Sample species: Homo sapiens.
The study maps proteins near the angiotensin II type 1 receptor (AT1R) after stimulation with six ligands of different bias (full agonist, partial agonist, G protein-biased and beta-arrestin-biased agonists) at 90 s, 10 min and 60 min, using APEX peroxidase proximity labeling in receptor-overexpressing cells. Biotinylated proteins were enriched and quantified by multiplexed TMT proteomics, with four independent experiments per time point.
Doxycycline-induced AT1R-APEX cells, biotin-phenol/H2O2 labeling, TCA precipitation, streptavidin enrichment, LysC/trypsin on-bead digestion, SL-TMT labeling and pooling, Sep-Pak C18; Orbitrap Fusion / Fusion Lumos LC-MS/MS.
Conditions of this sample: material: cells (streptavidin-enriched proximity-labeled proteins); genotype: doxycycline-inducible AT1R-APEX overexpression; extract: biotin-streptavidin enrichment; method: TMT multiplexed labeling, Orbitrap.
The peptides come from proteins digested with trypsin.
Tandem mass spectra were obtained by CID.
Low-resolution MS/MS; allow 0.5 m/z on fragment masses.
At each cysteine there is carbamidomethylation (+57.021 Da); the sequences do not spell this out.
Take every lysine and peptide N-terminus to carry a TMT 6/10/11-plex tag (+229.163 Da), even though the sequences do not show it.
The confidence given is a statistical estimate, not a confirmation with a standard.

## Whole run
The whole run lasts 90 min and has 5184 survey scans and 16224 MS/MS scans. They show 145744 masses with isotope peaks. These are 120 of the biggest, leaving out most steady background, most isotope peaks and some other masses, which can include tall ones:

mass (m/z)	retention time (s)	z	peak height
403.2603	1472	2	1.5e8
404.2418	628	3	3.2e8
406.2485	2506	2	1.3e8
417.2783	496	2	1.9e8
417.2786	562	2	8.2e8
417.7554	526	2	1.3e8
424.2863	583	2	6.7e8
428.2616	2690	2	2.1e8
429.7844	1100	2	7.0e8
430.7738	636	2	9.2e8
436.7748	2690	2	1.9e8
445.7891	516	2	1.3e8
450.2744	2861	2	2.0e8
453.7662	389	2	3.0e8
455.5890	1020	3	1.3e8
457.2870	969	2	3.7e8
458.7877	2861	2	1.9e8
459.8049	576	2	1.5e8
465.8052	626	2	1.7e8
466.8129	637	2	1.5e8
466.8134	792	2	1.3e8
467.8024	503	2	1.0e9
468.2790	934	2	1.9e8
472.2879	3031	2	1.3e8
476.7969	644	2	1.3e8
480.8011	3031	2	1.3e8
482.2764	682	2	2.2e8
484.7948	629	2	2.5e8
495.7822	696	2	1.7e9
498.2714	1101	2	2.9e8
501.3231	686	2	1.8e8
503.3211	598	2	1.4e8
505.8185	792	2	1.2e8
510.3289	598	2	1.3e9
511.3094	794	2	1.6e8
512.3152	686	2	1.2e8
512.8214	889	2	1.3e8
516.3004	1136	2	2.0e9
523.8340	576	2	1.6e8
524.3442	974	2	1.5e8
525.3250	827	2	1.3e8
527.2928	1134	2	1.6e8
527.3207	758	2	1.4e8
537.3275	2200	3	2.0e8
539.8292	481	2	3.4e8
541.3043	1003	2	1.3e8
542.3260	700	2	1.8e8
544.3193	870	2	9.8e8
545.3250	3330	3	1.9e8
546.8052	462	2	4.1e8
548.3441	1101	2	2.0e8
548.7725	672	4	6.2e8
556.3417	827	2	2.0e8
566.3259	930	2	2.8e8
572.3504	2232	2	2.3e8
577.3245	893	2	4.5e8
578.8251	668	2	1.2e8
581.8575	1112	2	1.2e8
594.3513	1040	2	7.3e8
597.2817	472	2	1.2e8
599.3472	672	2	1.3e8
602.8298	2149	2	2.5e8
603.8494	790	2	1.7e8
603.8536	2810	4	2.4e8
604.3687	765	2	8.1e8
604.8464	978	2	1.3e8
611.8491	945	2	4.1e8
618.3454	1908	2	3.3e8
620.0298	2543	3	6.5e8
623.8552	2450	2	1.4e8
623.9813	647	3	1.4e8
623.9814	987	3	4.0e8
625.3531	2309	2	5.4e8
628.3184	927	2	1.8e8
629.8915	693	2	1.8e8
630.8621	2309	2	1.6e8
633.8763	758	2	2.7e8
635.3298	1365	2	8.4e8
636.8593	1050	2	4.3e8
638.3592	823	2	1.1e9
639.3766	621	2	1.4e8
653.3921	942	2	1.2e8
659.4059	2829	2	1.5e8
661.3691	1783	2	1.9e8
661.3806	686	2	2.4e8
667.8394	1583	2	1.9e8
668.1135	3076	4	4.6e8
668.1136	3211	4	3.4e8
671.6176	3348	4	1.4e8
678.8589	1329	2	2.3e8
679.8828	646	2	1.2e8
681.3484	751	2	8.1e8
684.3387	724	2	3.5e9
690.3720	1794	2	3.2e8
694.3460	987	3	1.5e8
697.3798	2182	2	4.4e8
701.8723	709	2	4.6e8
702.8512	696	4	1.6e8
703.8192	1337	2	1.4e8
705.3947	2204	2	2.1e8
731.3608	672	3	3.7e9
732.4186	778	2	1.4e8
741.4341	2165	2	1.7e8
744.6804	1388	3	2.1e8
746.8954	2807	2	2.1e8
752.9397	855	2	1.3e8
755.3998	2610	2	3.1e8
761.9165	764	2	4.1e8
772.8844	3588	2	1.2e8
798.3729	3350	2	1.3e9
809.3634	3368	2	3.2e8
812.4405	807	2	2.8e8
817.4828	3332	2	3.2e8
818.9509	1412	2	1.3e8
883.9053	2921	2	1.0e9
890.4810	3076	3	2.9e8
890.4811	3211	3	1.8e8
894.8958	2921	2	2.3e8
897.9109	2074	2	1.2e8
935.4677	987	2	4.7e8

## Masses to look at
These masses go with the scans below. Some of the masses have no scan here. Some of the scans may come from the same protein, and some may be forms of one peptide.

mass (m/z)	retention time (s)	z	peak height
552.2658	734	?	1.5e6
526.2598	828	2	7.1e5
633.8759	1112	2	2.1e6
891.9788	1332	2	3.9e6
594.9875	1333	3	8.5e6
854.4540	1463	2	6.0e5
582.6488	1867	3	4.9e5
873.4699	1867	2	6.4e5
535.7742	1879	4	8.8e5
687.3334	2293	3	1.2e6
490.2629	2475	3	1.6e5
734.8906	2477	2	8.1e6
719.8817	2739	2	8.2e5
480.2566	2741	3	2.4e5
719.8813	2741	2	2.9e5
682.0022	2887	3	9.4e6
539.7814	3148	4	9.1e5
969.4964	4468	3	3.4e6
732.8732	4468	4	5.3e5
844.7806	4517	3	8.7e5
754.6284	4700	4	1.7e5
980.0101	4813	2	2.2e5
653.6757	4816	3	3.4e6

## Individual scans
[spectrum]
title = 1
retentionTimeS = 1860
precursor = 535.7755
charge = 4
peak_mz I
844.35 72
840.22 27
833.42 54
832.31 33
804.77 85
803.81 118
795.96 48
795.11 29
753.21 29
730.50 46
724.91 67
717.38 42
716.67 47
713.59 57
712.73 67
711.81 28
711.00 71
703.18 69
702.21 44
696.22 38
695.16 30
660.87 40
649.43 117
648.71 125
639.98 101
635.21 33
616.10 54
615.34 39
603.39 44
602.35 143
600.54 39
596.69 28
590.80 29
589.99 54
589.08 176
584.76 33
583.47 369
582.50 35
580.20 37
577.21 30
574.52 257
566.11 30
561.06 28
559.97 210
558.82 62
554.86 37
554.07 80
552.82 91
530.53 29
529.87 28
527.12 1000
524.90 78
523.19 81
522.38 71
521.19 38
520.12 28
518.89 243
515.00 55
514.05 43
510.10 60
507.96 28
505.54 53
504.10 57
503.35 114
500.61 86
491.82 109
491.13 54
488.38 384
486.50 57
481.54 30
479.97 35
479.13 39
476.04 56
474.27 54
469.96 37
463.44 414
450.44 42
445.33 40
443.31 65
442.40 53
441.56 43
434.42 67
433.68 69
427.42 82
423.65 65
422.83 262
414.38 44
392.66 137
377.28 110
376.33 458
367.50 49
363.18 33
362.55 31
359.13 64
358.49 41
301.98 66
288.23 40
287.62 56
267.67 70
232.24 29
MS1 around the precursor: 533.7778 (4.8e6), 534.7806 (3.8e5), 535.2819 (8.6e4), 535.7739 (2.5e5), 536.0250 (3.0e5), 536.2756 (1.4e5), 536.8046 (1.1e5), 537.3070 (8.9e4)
Labelled peaks:
m/z 376.33: y1
m/z 377.28: y1+i
m/z 463.44: y2
m/z 488.38: b6^2
m/z 503.35: b2
m/z 518.89: y8^2
m/z 552.82: b7^2
m/z 574.52: y9-H2O^2 or a3
m/z 583.47: y9^2
m/z 602.35: b3
m/z 603.39: b3+i
m/z 639.98: y10-H2O^2
m/z 648.71: y10^2
m/z 803.81: b12^2
Suggested sequence: SWVNQMESQTGEASK, probability 0.99
From: Ras GTPase-activating-like protein IQGAP1 (IQGAP1, P46940)

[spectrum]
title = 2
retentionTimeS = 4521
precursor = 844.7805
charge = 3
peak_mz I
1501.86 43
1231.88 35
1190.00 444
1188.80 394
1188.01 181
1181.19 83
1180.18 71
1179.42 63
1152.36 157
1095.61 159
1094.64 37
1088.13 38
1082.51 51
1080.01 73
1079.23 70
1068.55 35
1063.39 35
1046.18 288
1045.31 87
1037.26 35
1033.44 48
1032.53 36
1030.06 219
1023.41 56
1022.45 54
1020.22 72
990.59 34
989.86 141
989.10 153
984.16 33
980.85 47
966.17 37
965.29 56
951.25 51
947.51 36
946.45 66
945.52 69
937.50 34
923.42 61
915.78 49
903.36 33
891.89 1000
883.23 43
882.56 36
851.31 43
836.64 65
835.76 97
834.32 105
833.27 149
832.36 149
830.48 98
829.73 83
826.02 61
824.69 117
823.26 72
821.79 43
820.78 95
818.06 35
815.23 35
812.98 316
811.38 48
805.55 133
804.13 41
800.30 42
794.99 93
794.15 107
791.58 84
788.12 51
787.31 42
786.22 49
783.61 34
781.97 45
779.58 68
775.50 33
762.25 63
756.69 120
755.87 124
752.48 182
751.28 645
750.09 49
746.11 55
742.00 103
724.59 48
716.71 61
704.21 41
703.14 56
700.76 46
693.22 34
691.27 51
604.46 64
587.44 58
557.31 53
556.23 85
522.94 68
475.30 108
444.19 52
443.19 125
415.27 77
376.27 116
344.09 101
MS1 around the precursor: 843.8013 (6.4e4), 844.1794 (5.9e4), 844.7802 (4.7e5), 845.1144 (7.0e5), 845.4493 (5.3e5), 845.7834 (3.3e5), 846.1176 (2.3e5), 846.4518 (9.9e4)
Labelled peaks:
m/z 344.09: b1
m/z 376.27: y1 or y4^2
m/z 415.27: a2
m/z 443.19: b2
m/z 444.19: b2+i
m/z 475.30: y2
m/z 556.23: b3
m/z 604.46: y3
m/z 742.00: y11-H2O^2
m/z 751.28: y4
m/z 752.48: y4+i
m/z 755.87: b11^2
m/z 794.15: y12^2
m/z 805.55: b12^2
m/z 832.36: b5
m/z 891.89: b14^2
m/z 923.42: y6
m/z 945.52: b6
m/z 989.10: y15^2
m/z 1022.45: y7
m/z 1032.53: b7
m/z 1045.31: y16^2
Suggested sequence: NVIFEISPTEEVGDFEVK with a sodium ion in place of a proton (+21.982 Da) (unlocalised), probability 0.90
From: Ras GTPase-activating-like protein IQGAP1 (IQGAP1, P46940)

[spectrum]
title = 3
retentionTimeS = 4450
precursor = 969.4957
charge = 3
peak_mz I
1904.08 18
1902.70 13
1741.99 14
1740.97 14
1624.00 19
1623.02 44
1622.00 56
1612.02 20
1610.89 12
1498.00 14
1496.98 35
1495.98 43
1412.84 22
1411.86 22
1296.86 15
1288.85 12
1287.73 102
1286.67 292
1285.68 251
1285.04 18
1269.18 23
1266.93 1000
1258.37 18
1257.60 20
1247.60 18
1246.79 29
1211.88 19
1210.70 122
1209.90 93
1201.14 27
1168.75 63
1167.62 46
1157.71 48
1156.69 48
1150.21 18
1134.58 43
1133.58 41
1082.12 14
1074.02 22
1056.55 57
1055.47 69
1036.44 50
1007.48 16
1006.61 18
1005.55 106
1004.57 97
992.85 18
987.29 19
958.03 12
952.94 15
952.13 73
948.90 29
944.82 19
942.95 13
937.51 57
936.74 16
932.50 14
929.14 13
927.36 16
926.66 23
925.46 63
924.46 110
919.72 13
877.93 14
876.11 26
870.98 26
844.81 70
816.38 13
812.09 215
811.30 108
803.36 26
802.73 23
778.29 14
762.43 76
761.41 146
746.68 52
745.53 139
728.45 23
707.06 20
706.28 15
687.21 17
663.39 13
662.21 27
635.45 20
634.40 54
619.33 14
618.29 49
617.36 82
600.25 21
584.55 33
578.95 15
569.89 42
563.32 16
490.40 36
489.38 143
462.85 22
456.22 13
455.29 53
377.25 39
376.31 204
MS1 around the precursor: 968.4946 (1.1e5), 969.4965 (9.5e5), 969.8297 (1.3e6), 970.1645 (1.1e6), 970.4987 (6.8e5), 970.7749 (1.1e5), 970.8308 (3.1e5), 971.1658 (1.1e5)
Labelled peaks:
m/z 376.31: y1
m/z 377.25: y1+i
m/z 489.38: y2
m/z 490.40: y2+i
m/z 584.55: y7^2
m/z 617.36: y3
m/z 634.40: a4
m/z 728.45: y4-NH3
m/z 745.53: y4
m/z 746.68: y4+i
m/z 761.41: b5
m/z 762.43: b5+i
m/z 811.30: y11^2
m/z 876.11: y12^2
m/z 924.46: b6
m/z 925.46: b6+i
m/z 952.13: b14^2
m/z 1004.57: y6
m/z 1055.47: b7
m/z 1056.55: b7+i
m/z 1074.02: y15^2
m/z 1156.69: b8
m/z 1167.62: y7
m/z 1209.90: b18^2
m/z 1285.68: b9
m/z 1411.86: y9
m/z 1412.84: y9+i
m/z 1622.00: y11
m/z 1623.02: y11+i
Suggested sequence: GFEVVYMTEPIDEYCVQQLK, probability 0.99
From: Heat shock protein HSP 90-beta (HSP90AB1, P08238) (or a close relative)

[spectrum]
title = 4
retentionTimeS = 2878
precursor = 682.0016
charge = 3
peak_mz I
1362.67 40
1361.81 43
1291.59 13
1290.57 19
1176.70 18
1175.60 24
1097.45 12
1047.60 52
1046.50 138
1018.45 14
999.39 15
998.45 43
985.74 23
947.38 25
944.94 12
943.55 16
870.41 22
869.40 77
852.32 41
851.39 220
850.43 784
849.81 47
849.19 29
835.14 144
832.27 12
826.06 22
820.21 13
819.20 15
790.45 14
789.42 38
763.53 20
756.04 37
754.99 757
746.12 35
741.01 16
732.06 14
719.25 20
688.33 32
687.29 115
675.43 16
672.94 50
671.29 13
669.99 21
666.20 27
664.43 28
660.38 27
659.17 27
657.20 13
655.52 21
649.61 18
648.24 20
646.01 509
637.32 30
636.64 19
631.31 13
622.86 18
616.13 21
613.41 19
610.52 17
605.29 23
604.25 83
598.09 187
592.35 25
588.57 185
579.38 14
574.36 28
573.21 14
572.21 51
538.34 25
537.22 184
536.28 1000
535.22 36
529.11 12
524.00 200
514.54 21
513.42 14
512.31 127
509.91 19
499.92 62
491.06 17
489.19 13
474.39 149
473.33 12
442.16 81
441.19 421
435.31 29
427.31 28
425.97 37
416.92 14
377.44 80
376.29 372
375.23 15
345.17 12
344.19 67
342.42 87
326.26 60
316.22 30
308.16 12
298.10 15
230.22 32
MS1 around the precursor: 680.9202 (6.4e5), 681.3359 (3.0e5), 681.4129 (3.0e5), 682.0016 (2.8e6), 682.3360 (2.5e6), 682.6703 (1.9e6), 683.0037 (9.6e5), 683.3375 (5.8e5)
Labelled peaks:
m/z 316.22: a1
m/z 342.42: y3^2
m/z 344.19: b1
m/z 376.29: y1
m/z 377.44: y1+i
m/z 435.31: y5^2
m/z 441.19: b2
m/z 442.16: b2+i
m/z 474.39: b6^2
m/z 499.92: y6^2
m/z 524.00: b7^2
m/z 536.28: y2
m/z 537.22: y2+i
m/z 572.21: b3
m/z 573.21: b3+i
m/z 588.57: b8^2
m/z 598.09: y8^2
m/z 646.01: b9^2
m/z 687.29: b4
m/z 688.33: b4+i
m/z 754.99: b11^2
m/z 835.14: b12^2
m/z 850.43: b5
m/z 869.40: y5
m/z 870.41: y5+i
m/z 947.38: b6
m/z 998.45: y6
m/z 999.39: y6+i
m/z 1046.50: b7
m/z 1047.60: b7+i
m/z 1175.60: b8
m/z 1176.70: b8+i
m/z 1290.57: b9
m/z 1291.59: b9+i
Suggested sequence: NPMDYPVEDAFCK, probability 0.99
From: Retinoic acid-induced protein 3 (GPRC5A, Q8NFJ5)

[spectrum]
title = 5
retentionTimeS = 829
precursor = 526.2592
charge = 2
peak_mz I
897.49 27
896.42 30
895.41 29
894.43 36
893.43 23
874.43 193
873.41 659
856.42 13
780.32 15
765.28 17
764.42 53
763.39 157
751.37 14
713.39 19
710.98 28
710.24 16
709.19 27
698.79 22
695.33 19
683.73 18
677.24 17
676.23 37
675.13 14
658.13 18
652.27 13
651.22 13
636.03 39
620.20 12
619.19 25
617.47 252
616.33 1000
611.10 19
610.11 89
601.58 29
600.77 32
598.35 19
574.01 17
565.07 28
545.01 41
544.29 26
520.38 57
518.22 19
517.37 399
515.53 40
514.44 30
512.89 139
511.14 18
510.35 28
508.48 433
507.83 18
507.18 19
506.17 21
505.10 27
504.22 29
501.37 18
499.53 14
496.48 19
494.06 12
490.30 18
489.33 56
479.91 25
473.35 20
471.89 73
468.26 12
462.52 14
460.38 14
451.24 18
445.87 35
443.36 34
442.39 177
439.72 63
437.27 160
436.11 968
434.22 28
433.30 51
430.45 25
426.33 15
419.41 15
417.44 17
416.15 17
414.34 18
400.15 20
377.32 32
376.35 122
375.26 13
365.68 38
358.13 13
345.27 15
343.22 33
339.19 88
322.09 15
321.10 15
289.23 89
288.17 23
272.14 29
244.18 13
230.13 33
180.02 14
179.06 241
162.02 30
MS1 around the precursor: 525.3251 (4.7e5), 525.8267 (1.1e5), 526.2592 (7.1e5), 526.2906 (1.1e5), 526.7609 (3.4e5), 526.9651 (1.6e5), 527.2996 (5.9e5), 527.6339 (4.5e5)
Labelled peaks:
m/z 179.06: y1
m/z 339.19: y2
m/z 343.22: b1
m/z 436.11: y3
m/z 437.27: y3+i
m/z 442.39: b2
m/z 443.36: b2+i
m/z 517.37: precursor-H2O^2
m/z 610.11: y5
m/z 611.10: y5+i
m/z 616.33: b4
m/z 617.47: b4+i
m/z 709.19: y6
m/z 710.24: y6+i
m/z 873.41: b6
m/z 874.43: b6+i
Suggested sequence: LVSSPCC, probability 0.95
From: Heat shock protein HSP 90-beta (HSP90AB1, P08238) (or a close relative)

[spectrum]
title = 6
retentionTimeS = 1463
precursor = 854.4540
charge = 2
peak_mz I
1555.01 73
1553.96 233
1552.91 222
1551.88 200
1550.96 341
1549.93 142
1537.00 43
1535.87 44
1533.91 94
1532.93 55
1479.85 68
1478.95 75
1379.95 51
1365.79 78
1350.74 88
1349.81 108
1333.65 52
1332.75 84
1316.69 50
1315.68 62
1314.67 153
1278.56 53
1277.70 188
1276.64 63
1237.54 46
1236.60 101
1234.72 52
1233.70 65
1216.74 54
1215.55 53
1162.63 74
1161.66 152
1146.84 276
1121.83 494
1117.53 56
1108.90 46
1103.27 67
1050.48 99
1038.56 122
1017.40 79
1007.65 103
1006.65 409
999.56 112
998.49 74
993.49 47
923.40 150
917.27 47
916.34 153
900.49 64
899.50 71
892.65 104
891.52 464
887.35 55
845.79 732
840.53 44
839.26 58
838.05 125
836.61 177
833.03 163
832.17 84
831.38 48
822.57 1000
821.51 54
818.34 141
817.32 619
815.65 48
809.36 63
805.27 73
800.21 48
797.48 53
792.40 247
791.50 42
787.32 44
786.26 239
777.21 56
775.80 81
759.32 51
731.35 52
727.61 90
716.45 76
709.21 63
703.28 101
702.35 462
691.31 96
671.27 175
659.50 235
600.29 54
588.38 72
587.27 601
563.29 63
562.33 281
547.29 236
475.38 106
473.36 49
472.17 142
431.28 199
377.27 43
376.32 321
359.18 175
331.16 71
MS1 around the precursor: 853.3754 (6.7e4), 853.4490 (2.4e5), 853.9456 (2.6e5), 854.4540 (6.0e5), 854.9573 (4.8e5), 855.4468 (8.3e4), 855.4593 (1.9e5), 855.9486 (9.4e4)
Labelled peaks:
m/z 331.16: a1
m/z 359.18: b1
m/z 376.32: y1
m/z 377.27: y1+i
m/z 472.17: b2
m/z 473.36: b2+i
m/z 475.38: y2
m/z 562.33: y3
m/z 563.29: y3+i
m/z 587.27: b3
m/z 588.38: b3+i
m/z 691.31: y4
m/z 702.35: b4
m/z 703.28: b4+i
m/z 792.40: y5
m/z 817.32: b5
m/z 818.34: b5+i
m/z 845.79: precursor-H2O^2
m/z 891.52: y6
m/z 892.65: y6+i
m/z 916.34: b6
m/z 917.27: b6+i
m/z 999.56: b7-H2O
m/z 1006.65: y7
m/z 1007.65: y7+i
m/z 1017.40: b7
m/z 1215.55: b9-H2O
m/z 1233.70: b9
m/z 1234.72: b9+i
m/z 1236.60: y9
m/z 1237.54: y9+i
m/z 1314.67: b10-H2O
m/z 1315.68: b10-H2O+i
m/z 1332.75: b10 or y10-NH3
m/z 1349.81: y10
m/z 1350.74: y10+i
Suggested sequence: ELDDDVTESVK, probability 0.99
From: Sodium-dependent neutral amino acid transporter B(0)AT2 (SLC6A15, Q9H2J7)

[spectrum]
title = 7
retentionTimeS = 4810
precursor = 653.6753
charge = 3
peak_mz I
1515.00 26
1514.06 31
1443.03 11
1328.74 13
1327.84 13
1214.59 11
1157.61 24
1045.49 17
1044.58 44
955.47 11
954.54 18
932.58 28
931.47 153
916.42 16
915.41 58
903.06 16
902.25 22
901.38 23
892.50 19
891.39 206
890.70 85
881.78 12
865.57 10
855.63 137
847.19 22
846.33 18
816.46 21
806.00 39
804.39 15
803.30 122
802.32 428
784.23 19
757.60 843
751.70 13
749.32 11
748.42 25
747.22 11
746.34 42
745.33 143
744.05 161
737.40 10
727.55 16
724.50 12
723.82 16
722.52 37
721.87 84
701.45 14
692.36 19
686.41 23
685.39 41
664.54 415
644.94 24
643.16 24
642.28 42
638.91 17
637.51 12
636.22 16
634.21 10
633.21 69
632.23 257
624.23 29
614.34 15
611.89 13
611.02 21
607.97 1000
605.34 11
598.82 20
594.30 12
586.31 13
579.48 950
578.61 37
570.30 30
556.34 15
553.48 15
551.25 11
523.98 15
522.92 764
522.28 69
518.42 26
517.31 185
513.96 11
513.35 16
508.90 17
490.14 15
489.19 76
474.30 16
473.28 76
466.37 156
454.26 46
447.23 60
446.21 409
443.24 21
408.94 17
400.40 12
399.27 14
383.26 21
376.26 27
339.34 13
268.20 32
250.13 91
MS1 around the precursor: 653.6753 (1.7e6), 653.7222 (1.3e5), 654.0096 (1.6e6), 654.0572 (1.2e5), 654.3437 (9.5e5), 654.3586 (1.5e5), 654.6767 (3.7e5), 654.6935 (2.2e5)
Labelled peaks:
m/z 250.13: y2
m/z 446.21: y4
m/z 447.23: y4+i
m/z 466.37: b7^2
m/z 489.19: b3
m/z 490.14: b3+i
m/z 517.31: y5
m/z 518.42: y5+i
m/z 522.92: b8^2
m/z 570.30: b9-H2O^2
m/z 579.48: b9^2
m/z 607.97: b10^2
m/z 632.23: y6
m/z 633.21: y6+i
m/z 664.54: b11^2
m/z 685.39: b5
m/z 686.41: b5+i
m/z 721.87: b12^2
m/z 745.33: y7
m/z 746.34: y7+i
m/z 748.42: b13-H2O^2
m/z 757.60: b13^2
m/z 802.32: y8
m/z 803.30: y8+i
m/z 806.00: b14^2
m/z 816.46: b6
m/z 855.63: b15^2
m/z 891.39: b16^2
m/z 915.41: y9
m/z 916.42: y9+i
m/z 931.47: b7
m/z 932.58: b7+i
m/z 1044.58: b8
m/z 1045.49: b8+i
m/z 1157.61: b9
Suggested sequence: STAPVMDLLGLDAPVAC, probability 0.99
From: Stromal membrane-associated protein 2 (SMAP2, Q8WU79)

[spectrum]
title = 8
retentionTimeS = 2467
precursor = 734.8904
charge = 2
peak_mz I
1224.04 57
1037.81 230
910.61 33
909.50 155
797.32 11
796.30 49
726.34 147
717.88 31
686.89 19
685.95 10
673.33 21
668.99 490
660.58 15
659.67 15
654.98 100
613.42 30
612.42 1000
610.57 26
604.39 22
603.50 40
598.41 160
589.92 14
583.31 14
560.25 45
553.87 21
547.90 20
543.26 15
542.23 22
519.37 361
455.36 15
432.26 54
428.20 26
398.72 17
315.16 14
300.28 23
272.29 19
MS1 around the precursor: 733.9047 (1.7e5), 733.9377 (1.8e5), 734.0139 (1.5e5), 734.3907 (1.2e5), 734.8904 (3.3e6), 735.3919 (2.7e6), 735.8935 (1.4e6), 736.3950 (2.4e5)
Labelled peaks:
m/z 432.26: y3
m/z 519.37: b7^2
m/z 542.23: y4-H2O
m/z 560.25: y4
m/z 583.31: b3
m/z 612.42: b8^2
m/z 668.99: b9^2
m/z 673.33: y5
m/z 796.30: b5
m/z 797.32: b5+i
m/z 909.50: b6
m/z 910.61: b6+i
Suggested sequence: HTDNVIQWLN, probability 0.99
From: Ras GTPase-activating-like protein IQGAP1 (IQGAP1, P46940)

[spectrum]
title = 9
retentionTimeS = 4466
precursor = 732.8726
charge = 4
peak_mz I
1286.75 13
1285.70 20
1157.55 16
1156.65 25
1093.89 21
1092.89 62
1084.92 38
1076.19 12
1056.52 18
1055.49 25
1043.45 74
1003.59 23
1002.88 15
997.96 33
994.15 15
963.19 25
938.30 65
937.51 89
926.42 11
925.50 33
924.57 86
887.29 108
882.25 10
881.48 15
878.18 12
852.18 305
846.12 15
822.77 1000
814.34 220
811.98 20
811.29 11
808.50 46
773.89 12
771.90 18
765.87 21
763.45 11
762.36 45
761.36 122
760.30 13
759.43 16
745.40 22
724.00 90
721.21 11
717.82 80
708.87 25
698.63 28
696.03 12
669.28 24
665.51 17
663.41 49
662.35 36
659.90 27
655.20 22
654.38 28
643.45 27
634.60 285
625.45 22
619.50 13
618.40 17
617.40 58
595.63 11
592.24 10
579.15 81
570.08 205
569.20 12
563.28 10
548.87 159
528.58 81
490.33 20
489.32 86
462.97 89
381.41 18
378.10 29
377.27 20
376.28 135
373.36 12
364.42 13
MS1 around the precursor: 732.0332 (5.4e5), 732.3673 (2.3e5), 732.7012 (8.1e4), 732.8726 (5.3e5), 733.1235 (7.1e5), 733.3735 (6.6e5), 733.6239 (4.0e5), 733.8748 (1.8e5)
Relative to scan 3, this peptide measures about 22.00 Da heavier. Shared peaks include scan 3's b5, b6, b7, b9, y1, y2, y3 and y4. Moved by the same mass, divided by the ion's charge: that scan's y11^2 to 822.77, y12^2 to 887.29.
Labelled peaks:
m/z 376.28: y1
m/z 377.27: y1+i
m/z 462.97: b6^2
m/z 489.32: y2
m/z 490.33: y2+i
m/z 617.40: y3
m/z 618.40: y3+i
m/z 659.90: y8^2
m/z 662.35: b4
m/z 717.82: y9^2
m/z 745.40: y4
m/z 761.36: b5
m/z 762.36: b5+i
m/z 822.77: y11^2
m/z 887.29: y12^2
m/z 924.57: b6
m/z 925.50: b6+i
m/z 937.51: y13^2
m/z 1055.49: b7
m/z 1056.52: b7+i
m/z 1285.70: b9
m/z 1286.75: b9+i
Suggested sequence: GFEVVYMTEPIDEYCVQQLK and a sodium ion in place of a proton (+21.982 Da), position not fixed by the fragments, probability 0.90
From: Heat shock protein HSP 90-beta (HSP90AB1, P08238) (or a close relative)

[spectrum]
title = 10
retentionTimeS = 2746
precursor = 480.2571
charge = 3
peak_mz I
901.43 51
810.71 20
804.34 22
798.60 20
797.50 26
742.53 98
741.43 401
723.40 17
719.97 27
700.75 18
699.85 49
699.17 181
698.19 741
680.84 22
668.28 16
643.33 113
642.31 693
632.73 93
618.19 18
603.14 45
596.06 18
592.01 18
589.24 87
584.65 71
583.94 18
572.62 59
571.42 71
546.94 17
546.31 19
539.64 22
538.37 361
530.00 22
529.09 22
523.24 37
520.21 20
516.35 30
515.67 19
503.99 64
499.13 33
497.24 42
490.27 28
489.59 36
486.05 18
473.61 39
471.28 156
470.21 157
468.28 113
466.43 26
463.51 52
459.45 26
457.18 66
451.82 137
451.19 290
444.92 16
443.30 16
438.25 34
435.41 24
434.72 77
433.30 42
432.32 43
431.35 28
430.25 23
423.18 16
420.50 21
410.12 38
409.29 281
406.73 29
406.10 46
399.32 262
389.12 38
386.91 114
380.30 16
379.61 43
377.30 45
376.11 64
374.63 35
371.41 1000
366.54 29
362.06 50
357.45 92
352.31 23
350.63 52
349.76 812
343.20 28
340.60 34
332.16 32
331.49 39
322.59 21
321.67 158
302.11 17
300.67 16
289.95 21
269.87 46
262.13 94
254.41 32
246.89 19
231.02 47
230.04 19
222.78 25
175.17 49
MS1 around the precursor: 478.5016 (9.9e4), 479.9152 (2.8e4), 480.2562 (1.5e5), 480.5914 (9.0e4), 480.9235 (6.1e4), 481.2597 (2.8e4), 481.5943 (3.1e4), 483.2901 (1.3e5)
Labelled peaks:
m/z 175.17: y1
m/z 262.13: y2
m/z 321.67: b4^2
m/z 349.76: y5^2
m/z 371.41: b5^2
m/z 399.32: y6^2
m/z 409.29: y3
m/z 410.12: y3+i
m/z 451.19: b6^2
m/z 538.37: y4
m/z 571.42: b3
m/z 589.24: b8^2
m/z 632.73: b9^2
m/z 642.31: b4
m/z 643.33: b4+i
m/z 698.19: y5
m/z 699.17: y5+i
m/z 741.43: b5
m/z 742.53: b5+i
m/z 901.43: b6
Suggested sequence: VLEAVCEFSR, probability 0.99
From: Rho family-interacting cell polarization regulator 1 (RIPOR1, Q6ZS17)

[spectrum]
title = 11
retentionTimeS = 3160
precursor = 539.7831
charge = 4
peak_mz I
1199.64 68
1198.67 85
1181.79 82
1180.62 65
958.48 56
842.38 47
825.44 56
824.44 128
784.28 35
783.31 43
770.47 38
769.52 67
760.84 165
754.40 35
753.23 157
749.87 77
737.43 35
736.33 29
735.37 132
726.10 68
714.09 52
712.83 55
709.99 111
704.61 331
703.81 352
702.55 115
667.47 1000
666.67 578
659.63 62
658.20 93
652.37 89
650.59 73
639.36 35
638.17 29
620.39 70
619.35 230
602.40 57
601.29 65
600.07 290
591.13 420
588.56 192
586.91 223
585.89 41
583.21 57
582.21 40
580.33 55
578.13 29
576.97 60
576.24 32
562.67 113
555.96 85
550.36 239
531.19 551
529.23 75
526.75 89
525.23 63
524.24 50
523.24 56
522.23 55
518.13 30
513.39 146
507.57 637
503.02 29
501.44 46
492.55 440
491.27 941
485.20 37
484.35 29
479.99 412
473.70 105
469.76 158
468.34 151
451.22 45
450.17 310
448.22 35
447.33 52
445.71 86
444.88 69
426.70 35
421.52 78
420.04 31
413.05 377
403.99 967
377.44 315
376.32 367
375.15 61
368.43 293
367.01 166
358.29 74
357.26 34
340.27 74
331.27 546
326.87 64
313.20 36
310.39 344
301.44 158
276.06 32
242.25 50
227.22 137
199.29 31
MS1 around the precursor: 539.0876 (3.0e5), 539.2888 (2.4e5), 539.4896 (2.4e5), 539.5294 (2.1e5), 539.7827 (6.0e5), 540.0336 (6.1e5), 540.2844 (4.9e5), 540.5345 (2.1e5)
Labelled peaks:
m/z 310.39: y3^2
m/z 367.01: y4^2
m/z 376.32: y1
m/z 479.99: y6^2
m/z 491.27: y2
m/z 550.36: b7^2
m/z 586.91: y8^2
m/z 591.13: b8-H2O^2
m/z 600.07: b8^2
m/z 619.35: y3
m/z 620.39: y3+i
m/z 652.37: b3
m/z 666.67: y9^2
m/z 702.55: y10^2
m/z 703.81: b10-H2O^2
m/z 735.37: b4-H2O
m/z 753.23: y11^2 or b4
m/z 824.44: b5
m/z 825.44: b5+i
m/z 958.48: y6
m/z 1198.67: b8
m/z 1199.64: b8+i
Suggested sequence: FFQTACDVPELQDK, probability 0.99
From: Ras GTPase-activating-like protein IQGAP1 (IQGAP1, P46940)

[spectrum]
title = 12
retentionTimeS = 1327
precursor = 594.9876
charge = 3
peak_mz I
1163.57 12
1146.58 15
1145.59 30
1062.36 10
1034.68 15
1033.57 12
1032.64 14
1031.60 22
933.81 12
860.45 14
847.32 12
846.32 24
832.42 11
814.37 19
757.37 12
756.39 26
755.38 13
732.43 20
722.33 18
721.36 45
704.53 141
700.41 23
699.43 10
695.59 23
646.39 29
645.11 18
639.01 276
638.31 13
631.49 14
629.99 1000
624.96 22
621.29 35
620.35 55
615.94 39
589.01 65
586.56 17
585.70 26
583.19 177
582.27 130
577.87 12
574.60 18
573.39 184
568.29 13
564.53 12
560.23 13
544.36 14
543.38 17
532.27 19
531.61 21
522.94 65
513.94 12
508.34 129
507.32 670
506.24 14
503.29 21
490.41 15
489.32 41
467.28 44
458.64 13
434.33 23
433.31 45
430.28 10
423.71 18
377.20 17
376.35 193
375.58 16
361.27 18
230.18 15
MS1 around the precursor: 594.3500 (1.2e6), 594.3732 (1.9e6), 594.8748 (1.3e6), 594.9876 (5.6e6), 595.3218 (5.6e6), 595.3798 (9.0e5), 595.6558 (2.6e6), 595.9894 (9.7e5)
Labelled peaks:
m/z 376.35: y1
m/z 377.20: y1+i
m/z 467.28: b6^2
m/z 489.32: y2-H2O
m/z 490.41: y2-H2O+i
m/z 503.29: b2
m/z 507.32: y2
m/z 508.34: y2+i
m/z 522.94: b7-H2O^2
m/z 573.39: b8-H2O^2
m/z 582.27: b8^2
m/z 589.01: precursor-H2O^3
m/z 620.35: y3
m/z 629.99: b9-H2O^2
m/z 639.01: b9^2
m/z 704.53: b10^2
m/z 721.36: y4
m/z 722.33: y4+i
m/z 846.32: b5
m/z 847.32: b5+i
m/z 1145.59: b8-H2O
m/z 1146.58: b8-H2O+i
Suggested sequence: CITQNSETIMK, probability 0.99
From: Sodium-dependent neutral amino acid transporter B(0)AT2 (SLC6A15, Q9H2J7)

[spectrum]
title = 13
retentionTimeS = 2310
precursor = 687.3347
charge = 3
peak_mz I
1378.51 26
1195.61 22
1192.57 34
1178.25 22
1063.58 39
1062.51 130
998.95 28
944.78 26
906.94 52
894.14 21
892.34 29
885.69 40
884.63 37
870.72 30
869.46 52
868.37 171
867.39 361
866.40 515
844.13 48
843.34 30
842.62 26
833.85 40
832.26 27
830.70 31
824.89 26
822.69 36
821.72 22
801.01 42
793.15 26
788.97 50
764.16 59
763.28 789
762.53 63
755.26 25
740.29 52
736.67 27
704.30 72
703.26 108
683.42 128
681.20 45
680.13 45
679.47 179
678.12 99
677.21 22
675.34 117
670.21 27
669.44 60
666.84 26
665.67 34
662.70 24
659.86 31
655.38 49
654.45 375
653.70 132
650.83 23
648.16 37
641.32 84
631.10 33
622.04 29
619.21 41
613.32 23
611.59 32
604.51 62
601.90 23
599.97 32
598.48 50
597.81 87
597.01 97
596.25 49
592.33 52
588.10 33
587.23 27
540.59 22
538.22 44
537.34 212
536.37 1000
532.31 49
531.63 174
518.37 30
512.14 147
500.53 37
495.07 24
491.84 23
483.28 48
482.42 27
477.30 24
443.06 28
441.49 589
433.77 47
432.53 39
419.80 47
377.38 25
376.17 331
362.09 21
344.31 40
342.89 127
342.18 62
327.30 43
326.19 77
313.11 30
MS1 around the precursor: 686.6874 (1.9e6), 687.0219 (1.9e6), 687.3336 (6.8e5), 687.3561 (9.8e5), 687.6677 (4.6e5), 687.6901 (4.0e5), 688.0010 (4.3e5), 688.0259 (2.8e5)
Compared with scan 4, the neutral mass is about 16.00 Da heavier. Shared peaks include scan 4's b1, b2, y1 and y2. Moved by the same mass, divided by the ion's charge: that scan's b4 to 703.26, b5 to 866.40, b7 to 1062.51, b7^2 to 531.63, b9^2 to 653.70.
Labelled peaks:
m/z 344.31: b1
m/z 376.17: y1
m/z 441.49: b2
m/z 531.63: b7^2
m/z 536.37: y2
m/z 537.34: y2+i
m/z 653.70: b9^2
m/z 675.34: a4
m/z 679.47: y9^2
m/z 683.42: y3
m/z 703.26: b4
m/z 763.28: b11^2
m/z 866.40: b5
m/z 867.39: b5+i
m/z 1062.51: b7
m/z 1063.58: b7+i
Suggested sequence: NPM(+15.99)DYPVEDAFCK, probability 0.98
From: Retinoic acid-induced protein 3 (GPRC5A, Q8NFJ5)

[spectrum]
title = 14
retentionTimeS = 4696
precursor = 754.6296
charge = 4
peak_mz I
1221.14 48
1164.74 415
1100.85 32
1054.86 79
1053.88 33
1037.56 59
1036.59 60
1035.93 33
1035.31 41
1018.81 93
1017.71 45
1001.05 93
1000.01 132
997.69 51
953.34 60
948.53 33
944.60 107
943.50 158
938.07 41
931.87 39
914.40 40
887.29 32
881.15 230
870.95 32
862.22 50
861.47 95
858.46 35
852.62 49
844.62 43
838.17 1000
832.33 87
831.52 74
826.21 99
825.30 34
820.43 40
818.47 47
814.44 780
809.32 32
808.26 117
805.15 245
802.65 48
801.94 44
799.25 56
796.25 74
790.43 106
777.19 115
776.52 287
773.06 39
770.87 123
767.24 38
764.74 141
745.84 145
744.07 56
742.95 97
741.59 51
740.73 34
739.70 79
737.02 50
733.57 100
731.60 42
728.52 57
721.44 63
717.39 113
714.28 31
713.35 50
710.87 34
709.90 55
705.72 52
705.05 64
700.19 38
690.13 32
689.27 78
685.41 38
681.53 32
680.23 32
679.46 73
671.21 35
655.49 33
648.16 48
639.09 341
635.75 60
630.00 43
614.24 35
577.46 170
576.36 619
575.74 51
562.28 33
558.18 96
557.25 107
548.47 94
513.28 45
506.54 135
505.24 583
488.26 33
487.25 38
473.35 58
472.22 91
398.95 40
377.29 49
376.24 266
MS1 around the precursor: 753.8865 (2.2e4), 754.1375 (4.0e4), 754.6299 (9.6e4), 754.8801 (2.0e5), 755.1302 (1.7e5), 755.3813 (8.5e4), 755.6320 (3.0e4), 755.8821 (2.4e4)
Labelled peaks:
m/z 376.24: y1
m/z 377.29: y1+i
m/z 505.24: y2
m/z 513.28: b3
m/z 576.36: y3
m/z 577.46: y3+i
m/z 790.43: b12-H2O^2
m/z 818.47: y5
m/z 861.47: y13^2
m/z 943.50: b6 or b14^2
m/z 1000.01: b15^2
m/z 1017.71: y7
Suggested sequence: APDPWFSTYDSTCQIAQEIAEK, probability 0.90
From: Syntaxin-8 (STX8, Q9UNK0)

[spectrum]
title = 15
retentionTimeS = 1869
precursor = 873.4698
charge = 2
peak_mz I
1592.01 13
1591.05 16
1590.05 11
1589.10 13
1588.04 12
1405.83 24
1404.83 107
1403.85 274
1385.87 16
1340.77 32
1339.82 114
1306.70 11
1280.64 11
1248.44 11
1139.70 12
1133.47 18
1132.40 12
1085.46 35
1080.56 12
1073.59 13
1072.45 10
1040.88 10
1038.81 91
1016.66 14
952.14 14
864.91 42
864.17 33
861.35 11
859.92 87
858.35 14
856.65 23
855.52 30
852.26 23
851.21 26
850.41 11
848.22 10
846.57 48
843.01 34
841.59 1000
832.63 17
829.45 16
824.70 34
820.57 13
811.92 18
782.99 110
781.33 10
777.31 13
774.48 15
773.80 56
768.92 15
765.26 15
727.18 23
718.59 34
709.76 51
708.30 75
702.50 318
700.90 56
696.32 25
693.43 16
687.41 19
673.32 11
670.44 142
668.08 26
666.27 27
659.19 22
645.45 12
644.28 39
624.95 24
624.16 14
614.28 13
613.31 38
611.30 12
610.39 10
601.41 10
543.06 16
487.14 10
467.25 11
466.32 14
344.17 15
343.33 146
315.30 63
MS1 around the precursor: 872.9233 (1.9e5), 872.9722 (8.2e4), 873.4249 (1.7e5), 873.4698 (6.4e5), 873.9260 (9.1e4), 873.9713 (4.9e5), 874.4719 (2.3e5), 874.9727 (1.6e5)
Labelled peaks:
m/z 315.30: a1
m/z 343.33: b1
m/z 702.50: y13^2
m/z 708.30: y6
m/z 824.70: b6
m/z 1038.81: b8
m/z 1403.85: y13
m/z 1404.83: y13+i
Suggested sequence: IPPESAVDTM(+15.99)LTAR, probability 0.90
From: Phosphoprotein associated with glycosphingolipid-enriched microdomains 1 (PAG1, Q9NWQ8)

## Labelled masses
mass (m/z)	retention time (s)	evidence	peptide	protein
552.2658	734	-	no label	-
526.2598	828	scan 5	LVSSPCC	HSP90AB1 (or a close relative)
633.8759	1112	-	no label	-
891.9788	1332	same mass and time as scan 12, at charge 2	CITQNSETIMK	SLC6A15
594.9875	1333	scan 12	CITQNSETIMK	SLC6A15
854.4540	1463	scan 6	ELDDDVTESVK	SLC6A15
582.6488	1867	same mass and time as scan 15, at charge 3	IPPESAVDTM(+15.99)LTAR	PAG1
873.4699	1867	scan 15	IPPESAVDTM(+15.99)LTAR	PAG1
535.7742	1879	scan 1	SWVNQMESQTGEASK	IQGAP1
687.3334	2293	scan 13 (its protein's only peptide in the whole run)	NPM(+15.99)DYPVEDAFCK	GPRC5A (rests on one peptide)
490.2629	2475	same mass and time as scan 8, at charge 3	HTDNVIQWLN	IQGAP1
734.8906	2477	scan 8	HTDNVIQWLN	IQGAP1
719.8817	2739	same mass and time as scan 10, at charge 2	VLEAVCEFSR	RIPOR1
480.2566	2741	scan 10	VLEAVCEFSR	RIPOR1
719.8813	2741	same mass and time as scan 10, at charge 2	VLEAVCEFSR	RIPOR1
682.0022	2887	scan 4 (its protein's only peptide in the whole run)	NPMDYPVEDAFCK	GPRC5A (rests on one peptide)
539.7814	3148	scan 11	FFQTACDVPELQDK	IQGAP1
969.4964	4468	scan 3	GFEVVYMTEPIDEYCVQQLK	HSP90AB1 (or a close relative)
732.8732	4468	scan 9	GFEVVYMTEPIDEYCVQQLK plus a sodium ion in place of a proton (+21.982 Da), site not determined	HSP90AB1 (or a close relative)
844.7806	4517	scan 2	NVIFEISPTEEVGDFEVK, carrying a sodium ion in place of a proton (+21.982 Da) at an undetermined site	IQGAP1
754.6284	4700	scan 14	APDPWFSTYDSTCQIAQEIAEK	STX8
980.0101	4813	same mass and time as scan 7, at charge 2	STAPVMDLLGLDAPVAC	SMAP2
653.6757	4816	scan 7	STAPVMDLLGLDAPVAC	SMAP2

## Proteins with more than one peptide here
- Scans 1, 2, 8 and 11: 4 peptides of Ras GTPase-activating-like protein IQGAP1 (IQGAP1, P46940). These scans cover residues 112-121, 1097-1111, 1265-1278 and 1587-1604 of its 1657 residues.
- Scans 3, 5 and 9: 2 peptides of Heat shock protein HSP 90-beta (HSP90AB1, P08238). These scans cover residues 507-526 and 584-590 of its 724 residues. Each could also come from a close relative.
- Scans 6 and 12: 2 peptides of Sodium-dependent neutral amino acid transporter B(0)AT2 (SLC6A15, Q9H2J7). These scans cover residues 11-21 and 367-377 of its 730 residues.